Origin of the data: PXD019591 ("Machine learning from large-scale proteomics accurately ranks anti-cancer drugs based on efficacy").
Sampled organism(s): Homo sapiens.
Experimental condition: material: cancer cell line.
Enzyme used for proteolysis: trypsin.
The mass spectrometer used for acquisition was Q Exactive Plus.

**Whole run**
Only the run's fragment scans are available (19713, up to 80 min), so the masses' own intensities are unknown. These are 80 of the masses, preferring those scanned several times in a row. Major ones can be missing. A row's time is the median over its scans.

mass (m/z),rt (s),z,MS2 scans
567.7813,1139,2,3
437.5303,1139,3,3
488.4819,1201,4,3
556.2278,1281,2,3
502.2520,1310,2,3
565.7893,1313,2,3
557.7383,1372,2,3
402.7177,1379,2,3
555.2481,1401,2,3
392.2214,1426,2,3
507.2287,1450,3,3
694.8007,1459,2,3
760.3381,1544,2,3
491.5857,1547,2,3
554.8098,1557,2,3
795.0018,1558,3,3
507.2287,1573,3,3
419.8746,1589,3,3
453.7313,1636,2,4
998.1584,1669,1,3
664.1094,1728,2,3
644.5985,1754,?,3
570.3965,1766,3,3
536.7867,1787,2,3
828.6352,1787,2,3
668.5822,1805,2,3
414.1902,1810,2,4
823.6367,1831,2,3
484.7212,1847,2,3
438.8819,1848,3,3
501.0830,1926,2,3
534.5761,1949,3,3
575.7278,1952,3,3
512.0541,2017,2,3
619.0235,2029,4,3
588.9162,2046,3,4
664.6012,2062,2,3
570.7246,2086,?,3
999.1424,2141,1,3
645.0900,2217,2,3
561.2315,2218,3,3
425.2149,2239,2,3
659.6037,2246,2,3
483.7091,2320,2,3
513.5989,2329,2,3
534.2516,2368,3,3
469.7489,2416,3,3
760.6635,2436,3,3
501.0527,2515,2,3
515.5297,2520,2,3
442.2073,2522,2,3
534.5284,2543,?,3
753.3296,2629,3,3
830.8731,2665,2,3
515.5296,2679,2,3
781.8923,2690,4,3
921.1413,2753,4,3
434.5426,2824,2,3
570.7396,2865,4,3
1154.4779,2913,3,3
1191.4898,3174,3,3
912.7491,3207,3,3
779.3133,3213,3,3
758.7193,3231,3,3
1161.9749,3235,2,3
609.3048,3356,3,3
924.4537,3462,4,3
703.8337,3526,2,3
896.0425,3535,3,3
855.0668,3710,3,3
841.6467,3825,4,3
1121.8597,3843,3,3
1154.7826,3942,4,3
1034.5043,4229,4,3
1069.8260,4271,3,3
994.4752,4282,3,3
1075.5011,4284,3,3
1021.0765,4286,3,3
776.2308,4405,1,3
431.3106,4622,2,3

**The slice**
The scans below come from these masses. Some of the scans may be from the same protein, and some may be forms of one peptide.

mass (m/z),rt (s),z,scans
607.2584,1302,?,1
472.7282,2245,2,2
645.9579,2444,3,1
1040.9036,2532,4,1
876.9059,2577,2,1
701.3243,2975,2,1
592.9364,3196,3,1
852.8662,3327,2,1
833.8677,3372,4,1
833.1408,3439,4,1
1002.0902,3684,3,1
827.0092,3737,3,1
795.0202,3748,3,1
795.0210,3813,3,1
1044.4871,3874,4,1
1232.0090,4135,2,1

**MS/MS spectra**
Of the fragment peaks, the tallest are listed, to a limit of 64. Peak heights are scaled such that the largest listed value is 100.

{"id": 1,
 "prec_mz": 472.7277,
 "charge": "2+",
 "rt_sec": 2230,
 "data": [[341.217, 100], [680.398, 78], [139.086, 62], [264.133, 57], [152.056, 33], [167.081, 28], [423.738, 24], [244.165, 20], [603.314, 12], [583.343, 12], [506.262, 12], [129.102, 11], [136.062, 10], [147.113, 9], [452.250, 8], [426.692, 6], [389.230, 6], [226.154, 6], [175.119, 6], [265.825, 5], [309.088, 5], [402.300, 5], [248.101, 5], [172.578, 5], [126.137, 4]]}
Candidate sequences:
* S[Phospho]PPLEPPK - firm
Protein: Paraneoplastic antigen-like protein 5 (PNMA5, Q96PV4)
Annotation: y1 (147.113), y2 (244.165), y3 (341.217), y5 (583.343), y6 (680.398), y7^2 (389.230), y1-H2O (129.102), y2-H2O (226.154), y4-H2O (452.250), b2-H3PO4 (167.081), b3-H3PO4 (264.133), b5-H3PO4 (506.262), b6-H3PO4 (603.314), p-H3PO4^2 (423.738)

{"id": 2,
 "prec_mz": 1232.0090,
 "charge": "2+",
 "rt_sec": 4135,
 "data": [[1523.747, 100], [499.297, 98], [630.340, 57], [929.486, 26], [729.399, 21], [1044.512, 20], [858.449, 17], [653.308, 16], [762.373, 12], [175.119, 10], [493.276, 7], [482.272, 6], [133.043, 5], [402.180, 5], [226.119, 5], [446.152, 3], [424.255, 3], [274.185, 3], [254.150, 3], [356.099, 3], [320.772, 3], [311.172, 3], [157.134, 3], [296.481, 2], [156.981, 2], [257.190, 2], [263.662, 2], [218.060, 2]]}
Candidate sequences:
* ALGC[Carbamidomethyl]C[Carbamidomethyl]S[Phospho]LPAES[Phospho]LDAEVMPQVR - firm
Protein: Paraneoplastic antigen-like protein 5 (PNMA5, Q96PV4)
Annotation: y1 (175.119), y2 (274.185), y4 (499.297), y5 (630.340), y7 (858.449), y8 (929.486), y9 (1044.512), b4 (402.180), y4-NH3 (482.272), y14-H3PO4 (1523.747), y14-H3PO4^2 (762.373), a2 (157.134), internal-GC[Carbamidomethyl] (218.060), internal-PQ (226.119), imm. C(cam) (133.043)

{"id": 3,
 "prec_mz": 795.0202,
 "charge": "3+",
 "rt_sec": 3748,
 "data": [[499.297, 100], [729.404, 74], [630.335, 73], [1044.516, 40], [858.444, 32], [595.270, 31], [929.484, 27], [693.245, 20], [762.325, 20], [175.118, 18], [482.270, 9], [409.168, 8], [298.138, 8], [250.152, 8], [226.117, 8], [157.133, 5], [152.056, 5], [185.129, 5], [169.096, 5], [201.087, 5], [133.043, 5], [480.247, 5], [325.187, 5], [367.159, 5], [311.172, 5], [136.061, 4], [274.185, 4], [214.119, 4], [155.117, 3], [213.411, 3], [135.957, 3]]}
Compared with scan 2, this peptide measures about 79.96 Da lighter. The peaks in common include that scan's y1, y2, y4, y5, y7, y8 and y9.
Candidate sequences:
* ALGC[Carbamidomethyl]C[Carbamidomethyl]SLPAES[Phospho]LDAEVMPQVR - good
* ALGC[Carbamidomethyl]C[Carbamidomethyl]S[Phospho]LPAESLDAEVMPQVR - speculative
Positional isomers that this scan does not fully resolve.
Protein: Paraneoplastic antigen-like protein 5 (PNMA5, Q96PV4)
Annotation, taking the likeliest candidate: y1 (175.118), y2 (274.185), y4 (499.297), y4^2 (250.152), y5 (630.335), y6 (729.404), y7 (858.444), y8 (929.484), y9 (1044.516), b2 (185.129), b7 (762.325), y4-NH3 (482.270), a2 (157.133), internal-PA (169.096), internal-AE (201.087), internal-PQ (226.117), internal-PAE (298.138), internal-PQV (325.187), internal-PAES[Phospho]LD (693.245), imm. C(cam) (133.043)

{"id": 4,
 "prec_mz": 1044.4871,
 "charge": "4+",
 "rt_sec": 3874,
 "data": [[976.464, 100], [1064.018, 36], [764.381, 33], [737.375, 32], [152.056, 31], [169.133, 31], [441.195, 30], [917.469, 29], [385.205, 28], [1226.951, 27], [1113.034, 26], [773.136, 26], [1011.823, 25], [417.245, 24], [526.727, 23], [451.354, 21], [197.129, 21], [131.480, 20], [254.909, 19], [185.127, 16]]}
Candidate sequences:
* LAEAPSPAPTPS[Phospho]PTPVEDLGPQTSTSPGRLS[Phospho]PDFAEELR - speculative
* LAEAPSPAPTPS[Phospho]PTPVEDLGPQTSTS[Phospho]PGRLSPDFAEELR - speculative
* LAEAPSPAPTPSPT[Phospho]PVEDLGPQTSTSPGRLS[Phospho]PDFAEELR - speculative
* LAEAPSPAPTPSPT[Phospho]PVEDLGPQTSTS[Phospho]PGRLSPDFAEELR - speculative
Positional isomers that this scan does not fully resolve.
Protein: a variant or close relative of Protein scribble homolog (SCRIB, Q14160), if the peptide is right
Annotation, taking the likeliest candidate: y3 (417.245), y6 (764.381), y8 (976.464), b2 (185.127), b4 (385.205), b8 (737.375), y20-H3PO4^2 (1064.018), b10-H2O (917.469), internal-PVED (441.195)

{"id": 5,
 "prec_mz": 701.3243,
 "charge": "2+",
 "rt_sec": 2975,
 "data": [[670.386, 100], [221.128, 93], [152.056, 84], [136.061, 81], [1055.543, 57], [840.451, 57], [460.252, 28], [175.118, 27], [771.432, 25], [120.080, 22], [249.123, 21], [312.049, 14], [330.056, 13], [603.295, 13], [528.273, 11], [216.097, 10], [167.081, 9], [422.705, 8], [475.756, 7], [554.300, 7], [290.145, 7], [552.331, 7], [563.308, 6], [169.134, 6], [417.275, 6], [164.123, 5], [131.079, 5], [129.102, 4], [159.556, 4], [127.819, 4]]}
Candidate sequences:
* TFSQS[Phospho]TPIGLDR - good
* TFSQST[Phospho]PIGLDR - speculative
Positional isomers that this scan does not fully resolve.
Protein: Isoform 6 of Spermatogenesis-associated protein 13 (SPATA13, Q96N96-6) (or a close relative)
Annotation, taking the likeliest candidate: y1 (175.118), y2 (290.145), y4 (460.252), y6 (670.386), y7 (771.432), b2 (249.123), y8-H3PO4 (840.451), y10-H3PO4 (1055.543), y10-H3PO4^2 (528.273), a2 (221.128), internal-SQ (216.097), imm. F (120.080)

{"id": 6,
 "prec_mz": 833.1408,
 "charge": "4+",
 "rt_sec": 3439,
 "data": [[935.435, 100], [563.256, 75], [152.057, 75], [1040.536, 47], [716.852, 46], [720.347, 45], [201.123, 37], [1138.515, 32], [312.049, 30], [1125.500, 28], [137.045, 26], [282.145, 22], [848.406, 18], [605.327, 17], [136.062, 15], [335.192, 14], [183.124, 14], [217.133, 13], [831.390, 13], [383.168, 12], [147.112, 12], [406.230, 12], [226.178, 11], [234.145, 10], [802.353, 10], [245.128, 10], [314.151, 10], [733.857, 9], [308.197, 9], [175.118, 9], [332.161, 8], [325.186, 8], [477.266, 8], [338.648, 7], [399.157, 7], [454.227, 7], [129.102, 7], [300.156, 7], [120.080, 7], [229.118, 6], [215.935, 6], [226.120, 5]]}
Candidate sequences:
* EVAATEEDVTRLPS[Phospho]PTSPFSSLSQDQAATSK - tentative
* EVAATEEDVTRLPSPTS[Phospho]PFSSLSQDQAATSK - speculative
* EVAAT[Phospho]EEDVTRLPSPTSPFSSLSQDQAATSK - speculative
* EVAATEEDVT[Phospho]RLPSPTSPFSSLSQDQAATSK - speculative
Positional isomers that this scan does not fully resolve.
Protein: LIM domain only protein 7 (LMO7, Q8WWI1)
Annotation, taking the likeliest candidate: y1 (147.112), y2 (234.145), y3 (335.192), y4 (406.230), y5 (477.266), y6 (605.327), y7 (720.347), y8 (848.406), y9 (935.435), y14^2 (733.857), b2 (229.118), b3 (300.156), y1-H2O (129.102), y8-NH3 (831.390), b3-H2O (282.145), b5-H2O (454.227), a2 (201.123), internal-SPF-H2O (314.151), internal-SPF (332.161), imm. F (120.080)

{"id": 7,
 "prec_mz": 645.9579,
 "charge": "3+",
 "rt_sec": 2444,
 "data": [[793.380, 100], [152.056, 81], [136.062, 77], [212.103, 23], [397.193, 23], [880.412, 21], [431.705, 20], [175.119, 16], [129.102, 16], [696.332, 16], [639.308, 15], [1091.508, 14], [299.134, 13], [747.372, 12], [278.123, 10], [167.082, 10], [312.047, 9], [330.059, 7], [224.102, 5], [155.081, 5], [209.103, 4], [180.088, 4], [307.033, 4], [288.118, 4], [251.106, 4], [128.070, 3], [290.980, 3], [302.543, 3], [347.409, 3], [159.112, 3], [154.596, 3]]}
Candidate sequences:
* AHS[Phospho]PASTLPNSPGSTFER - fair
* AHSPAST[Phospho]LPNSPGSTFER - speculative
* AHSPAS[Phospho]TLPNSPGSTFER - speculative
Positional isomers that this scan does not fully resolve.
Protein: Collagen alpha-1(XVII) chain (COL17A1, Q9UMD9)
Annotation, taking the likeliest candidate: y1 (175.119), y5 (639.308), y6 (696.332), y7 (793.380), y7^2 (397.193), y8 (880.412), y10 (1091.508), b2 (209.103), y8-H2O^2 (431.705), b3-H3PO4 (278.123), b8-H3PO4 (747.372), internal-PG (155.081), internal-PN (212.103), internal-PNS (299.134)

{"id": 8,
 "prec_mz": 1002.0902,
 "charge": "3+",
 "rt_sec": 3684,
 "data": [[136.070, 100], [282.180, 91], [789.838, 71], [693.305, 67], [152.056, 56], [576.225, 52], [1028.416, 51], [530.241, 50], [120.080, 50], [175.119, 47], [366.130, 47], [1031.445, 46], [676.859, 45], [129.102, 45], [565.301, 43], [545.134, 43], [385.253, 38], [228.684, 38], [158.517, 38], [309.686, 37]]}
Candidate sequences:
* YSDVEVPASVTGYSFASDGDSGTC[Carbamidomethyl]S[Phospho]PLR - tentative
* YSDVEVPASVTGYSFASDGDSGT[Phospho]C[Carbamidomethyl]SPLR - speculative
* YSDVEVPASVTGYSFASDGDS[Phospho]GTC[Carbamidomethyl]SPLR - speculative
Positional isomers that this scan does not fully resolve.
Protein: Alpha-adducin (ADD1, P35611), if the peptide is right
Annotation, taking the likeliest candidate: y1 (175.119), y3 (385.253), b3 (366.130), b6 (693.305), y10-H3PO4 (1031.445), b5-H2O (576.225), imm. F (120.080)

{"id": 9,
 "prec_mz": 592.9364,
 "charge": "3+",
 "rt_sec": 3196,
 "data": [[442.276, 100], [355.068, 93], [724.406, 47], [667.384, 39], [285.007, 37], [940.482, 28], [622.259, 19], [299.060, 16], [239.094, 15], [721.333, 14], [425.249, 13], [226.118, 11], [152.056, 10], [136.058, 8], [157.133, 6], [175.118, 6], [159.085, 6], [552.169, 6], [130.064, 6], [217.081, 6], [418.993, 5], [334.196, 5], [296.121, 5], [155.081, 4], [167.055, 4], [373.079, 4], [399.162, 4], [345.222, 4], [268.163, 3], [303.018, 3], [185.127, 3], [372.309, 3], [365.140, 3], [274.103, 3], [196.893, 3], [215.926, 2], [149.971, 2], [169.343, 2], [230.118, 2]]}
Candidate sequences:
* AST[Phospho]PDWVSEGPQPGLR - tentative
* AS[Phospho]TPDWVSEGPQPGLR - speculative
Positional isomers that this scan does not fully resolve.
Protein: Mitotic interactor and substrate of PLK1 (MISP, Q8IVT2)
Annotation, taking the likeliest candidate: y1 (175.118), y3 (345.222), y4 (442.276), y6 (667.384), y6^2 (334.196), y7 (724.406), y9 (940.482), b5 (552.169), y4-NH3 (425.249), internal-GP (155.081), internal-SE (217.081), internal-PQ (226.118), internal-PGL (268.163), internal-SEG (274.103), internal-PDW (399.162)

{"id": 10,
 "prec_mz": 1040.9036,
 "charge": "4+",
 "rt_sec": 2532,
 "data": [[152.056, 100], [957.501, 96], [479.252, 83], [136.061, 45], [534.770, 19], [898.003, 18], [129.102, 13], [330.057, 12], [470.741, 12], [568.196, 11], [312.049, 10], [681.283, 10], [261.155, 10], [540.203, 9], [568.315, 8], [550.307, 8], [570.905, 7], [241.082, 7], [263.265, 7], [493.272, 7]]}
Candidate sequences:
* DDEAHLQEDQGEEEC[Carbamidomethyl]FHDC[Carbamidomethyl]SAS[Phospho]FEEEPGADKVENK - speculative
* DDEAHLQEDQGEEEC[Carbamidomethyl]FHDC[Carbamidomethyl]S[Phospho]ASFEEEPGADKVENK - speculative
Positional isomers that this scan does not fully resolve.
Protein: Tetratricopeptide repeat protein 1 (TTC1, Q99614), if the peptide is right
Annotation, taking the likeliest candidate: y2 (261.155), y9 (957.501), y9^2 (479.252), b5 (568.196), b6 (681.283), y1-H2O (129.102), y9-NH3^2 (470.741), y10-H2O^2 (534.770), a5 (540.203)

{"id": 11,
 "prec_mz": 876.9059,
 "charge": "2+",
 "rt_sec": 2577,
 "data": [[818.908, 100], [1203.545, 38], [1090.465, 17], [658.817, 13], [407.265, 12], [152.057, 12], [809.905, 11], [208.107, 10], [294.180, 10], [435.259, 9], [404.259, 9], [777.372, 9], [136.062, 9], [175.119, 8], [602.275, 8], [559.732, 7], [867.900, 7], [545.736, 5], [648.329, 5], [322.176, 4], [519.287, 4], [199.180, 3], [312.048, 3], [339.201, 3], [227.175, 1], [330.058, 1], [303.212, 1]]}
Candidate sequences:
* QPLLLS[Phospho]EDEEDTKR - firm
Protein: Eukaryotic translation initiation factor 3 subunit C-like protein (EIF3CL, B5ME19) (or a close relative)
Annotation: y1 (175.119), y2 (303.212), y3 (404.259), y4 (519.287), y5 (648.329), y6 (777.372), b3 (339.201), y9-H3PO4 (1090.465), y9-H3PO4^2 (545.736), y10-H3PO4 (1203.545), y10-H3PO4^2 (602.275), y11-H3PO4^2 (658.817), b2-H2O (208.107), b3-NH3 (322.176), b4-NH3 (435.259), p-H2O^2 (867.900), internal-LL-CO (199.180), internal-LL (227.175)

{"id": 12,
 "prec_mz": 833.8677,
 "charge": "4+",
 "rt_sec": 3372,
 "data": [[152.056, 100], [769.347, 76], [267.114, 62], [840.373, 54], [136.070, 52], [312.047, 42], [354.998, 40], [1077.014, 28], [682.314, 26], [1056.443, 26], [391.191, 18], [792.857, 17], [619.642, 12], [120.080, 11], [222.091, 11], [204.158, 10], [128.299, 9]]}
Candidate sequences:
* MYS[Phospho]FDDVLEEGKRPPTMTVSEASYQSER - speculative
* MY[Phospho]SFDDVLEEGKRPPTMTVSEASYQSER - speculative
Positional isomers that this scan does not fully resolve.
Protein: LIM domain only protein 7 (LMO7, Q8WWI1), if the peptide is right
Annotation, taking the likeliest candidate: y3 (391.191), y5 (682.314), y6 (769.347), y7 (840.373), y9 (1056.443), y19^2 (1077.014), a2 (267.114), imm. F (120.080)

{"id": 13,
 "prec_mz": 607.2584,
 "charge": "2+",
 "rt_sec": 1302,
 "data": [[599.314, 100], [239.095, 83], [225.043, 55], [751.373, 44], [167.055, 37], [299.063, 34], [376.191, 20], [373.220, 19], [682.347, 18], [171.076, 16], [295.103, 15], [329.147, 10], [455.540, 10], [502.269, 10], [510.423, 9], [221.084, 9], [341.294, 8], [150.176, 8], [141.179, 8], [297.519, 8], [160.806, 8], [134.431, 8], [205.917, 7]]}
Candidate sequences:
* ASSTST[Phospho]PEPTR - fair
* ASST[Phospho]STPEPTR - speculative
* ASSTS[Phospho]TPEPTR - speculative
Positional isomers that this scan does not fully resolve.
Protein: Protein enabled homolog (ENAH, Q8N8S7)
Annotation, taking the likeliest candidate: y3 (373.220), y4 (502.269), y5 (599.314), y6-H3PO4 (682.347), b4-H2O (329.147)

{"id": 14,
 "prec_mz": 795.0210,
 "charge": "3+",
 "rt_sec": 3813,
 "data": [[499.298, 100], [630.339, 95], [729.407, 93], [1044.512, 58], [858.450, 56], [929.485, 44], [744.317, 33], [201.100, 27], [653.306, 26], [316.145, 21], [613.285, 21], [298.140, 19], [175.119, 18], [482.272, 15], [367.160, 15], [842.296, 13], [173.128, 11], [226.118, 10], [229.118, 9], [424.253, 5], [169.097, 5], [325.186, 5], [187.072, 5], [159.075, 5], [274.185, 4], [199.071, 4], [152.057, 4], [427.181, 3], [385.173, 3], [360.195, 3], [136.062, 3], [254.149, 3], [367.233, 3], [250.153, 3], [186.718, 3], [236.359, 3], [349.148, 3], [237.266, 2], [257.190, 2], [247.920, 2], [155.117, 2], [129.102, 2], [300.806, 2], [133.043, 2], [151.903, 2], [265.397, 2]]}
The same precursor as scan 3. A modification may sit on another residue here, which would move the fragments between the two sites. Recurring here: scan 3's y2, y4, y4^2, y5, y6, y7, y8 and y9.
Candidate sequences:
* ALGC[Carbamidomethyl]C[Carbamidomethyl]S[Phospho]LPAESLDAEVMPQVR - good
Protein: Paraneoplastic antigen-like protein 5 (PNMA5, Q96PV4)
Annotation: y1 (175.119), y2 (274.185), y4 (499.298), y4^2 (250.153), y5 (630.339), y6 (729.407), y7 (858.450), y8 (929.485), y9 (1044.512), b7 (842.296), y4-NH3 (482.272), b7-H3PO4 (744.317), internal-DA-CO (159.075), internal-PA (169.097), internal-DA (187.072), internal-PQ (226.118), internal-LD (229.118), internal-PAE (298.140), internal-PQV (325.186), internal-PAES (385.173), internal-PAESLD (613.285), imm. C(cam) (133.043)

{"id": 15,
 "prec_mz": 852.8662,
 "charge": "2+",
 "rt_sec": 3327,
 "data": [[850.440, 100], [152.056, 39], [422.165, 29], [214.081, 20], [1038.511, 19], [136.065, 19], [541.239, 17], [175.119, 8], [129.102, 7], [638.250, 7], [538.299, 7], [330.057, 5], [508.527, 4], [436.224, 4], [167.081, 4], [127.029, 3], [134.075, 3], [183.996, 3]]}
Candidate sequences:
* [Gln->pyro-Glu]-QPSGS[Phospho]FSTPGSATYVR - tentative
* [Gln->pyro-Glu]-QPS[Phospho]GSFSTPGSATYVR - speculative
Positional isomers that this scan does not fully resolve.
Protein: Signal-induced proliferation-associated 1-like protein 3 (SIPA1L3, O60292)
Annotation, taking the likeliest candidate: y1 (175.119), y4 (538.299), y8 (850.440), y10 (1038.511), b5-H3PO4 (422.165)

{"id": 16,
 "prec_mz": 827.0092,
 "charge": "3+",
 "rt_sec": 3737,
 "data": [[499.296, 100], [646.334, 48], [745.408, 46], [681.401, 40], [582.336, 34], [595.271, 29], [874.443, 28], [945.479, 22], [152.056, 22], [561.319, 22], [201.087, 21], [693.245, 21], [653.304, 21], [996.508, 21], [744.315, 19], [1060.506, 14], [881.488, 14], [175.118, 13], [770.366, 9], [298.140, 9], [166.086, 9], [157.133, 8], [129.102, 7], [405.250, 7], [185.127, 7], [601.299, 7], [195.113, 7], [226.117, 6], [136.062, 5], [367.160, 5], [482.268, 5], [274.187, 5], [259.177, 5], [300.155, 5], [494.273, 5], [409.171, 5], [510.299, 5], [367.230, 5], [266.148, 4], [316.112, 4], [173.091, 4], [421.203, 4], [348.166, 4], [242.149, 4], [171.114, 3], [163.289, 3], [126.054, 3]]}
Against scan 2, this peptide measures about 16.00 Da heavier. Recurring here: that scan's y1, y2 and y4. Moved by the same mass: that scan's y5 to 646.334, y7 to 874.443, y8 to 945.479, y9 to 1060.506.
Candidate sequences:
* ALGC[Carbamidomethyl]C[Carbamidomethyl]S[Phospho]LPAES[Phospho]LDAEVM[Oxidation]PQVR - firm
Protein: Paraneoplastic antigen-like protein 5 (PNMA5, Q96PV4)
Annotation: y1 (175.118), y2 (274.187), y4 (499.296), y5 (646.334), y7 (874.443), y8 (945.479), y9 (1060.506), b2 (185.127), b3 (242.149), y4-NH3 (482.268), y5-CH4SO (582.336), y6-CH4SO (681.401), y9-CH4SO (996.508), b7-H3PO4 (744.315), a2 (157.133), internal-LG (171.114), internal-AE-CO (173.091), internal-AE (201.087), internal-PQ (226.117), internal-PAE (298.140), internal-LDA (300.155), internal-DAE (316.112), internal-PAES[Phospho]LD (693.245)

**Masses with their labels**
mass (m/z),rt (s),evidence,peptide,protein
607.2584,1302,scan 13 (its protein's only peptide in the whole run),ASSTST[Phospho]PEPTR (site uncertain),ENAH (rests on one peptide)
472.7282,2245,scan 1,S[Phospho]PPLEPPK,PNMA5
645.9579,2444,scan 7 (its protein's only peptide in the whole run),AHS[Phospho]PASTLPNSPGSTFER (site uncertain),COL17A1 (rests on one peptide)
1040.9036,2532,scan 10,DDEAHLQEDQGEEEC[Carbamidomethyl]FHDC[Carbamidomethyl]SAS[Phospho]FEEEPGADKVENK (only a guess),"TTC1, if the peptide is right"
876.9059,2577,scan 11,QPLLLS[Phospho]EDEEDTKR,EIF3CL (or a close relative)
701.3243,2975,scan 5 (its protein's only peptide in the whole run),TFSQS[Phospho]TPIGLDR (site uncertain),SPATA13 (or a close relative) (rests on one peptide)
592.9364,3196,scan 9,AST[Phospho]PDWVSEGPQPGLR (site uncertain),MISP
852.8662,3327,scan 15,[Gln->pyro-Glu]-QPSGS[Phospho]FSTPGSATYVR (site uncertain),SIPA1L3
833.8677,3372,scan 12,MYS[Phospho]FDDVLEEGKRPPTMTVSEASYQSER (only a guess),"LMO7, if the peptide is right"
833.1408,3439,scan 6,EVAATEEDVTRLPS[Phospho]PTSPFSSLSQDQAATSK (site uncertain),LMO7
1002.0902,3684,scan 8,YSDVEVPASVTGYSFASDGDSGTC[Carbamidomethyl]S[Phospho]PLR (only a guess),"ADD1, if the peptide is right"
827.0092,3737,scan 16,ALGC[Carbamidomethyl]C[Carbamidomethyl]S[Phospho]LPAES[Phospho]LDAEVM[Oxidation]PQVR,PNMA5
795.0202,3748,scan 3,ALGC[Carbamidomethyl]C[Carbamidomethyl]SLPAES[Phospho]LDAEVMPQVR (site uncertain),PNMA5
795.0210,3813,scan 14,ALGC[Carbamidomethyl]C[Carbamidomethyl]S[Phospho]LPAESLDAEVMPQVR,PNMA5
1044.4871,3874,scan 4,LAEAPSPAPTPS[Phospho]PTPVEDLGPQTSTSPGRLS[Phospho]PDFAEELR (only a guess),"a variant or close relative of SCRIB, if the peptide is right"
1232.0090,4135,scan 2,ALGC[Carbamidomethyl]C[Carbamidomethyl]S[Phospho]LPAES[Phospho]LDAEVMPQVR,PNMA5

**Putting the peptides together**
- Scans 1, 2, 3, 14 and 16: 2 peptides of Paraneoplastic antigen-like protein 5 (PNMA5, Q96PV4). These scans cover residues 123-151 of its 448 residues.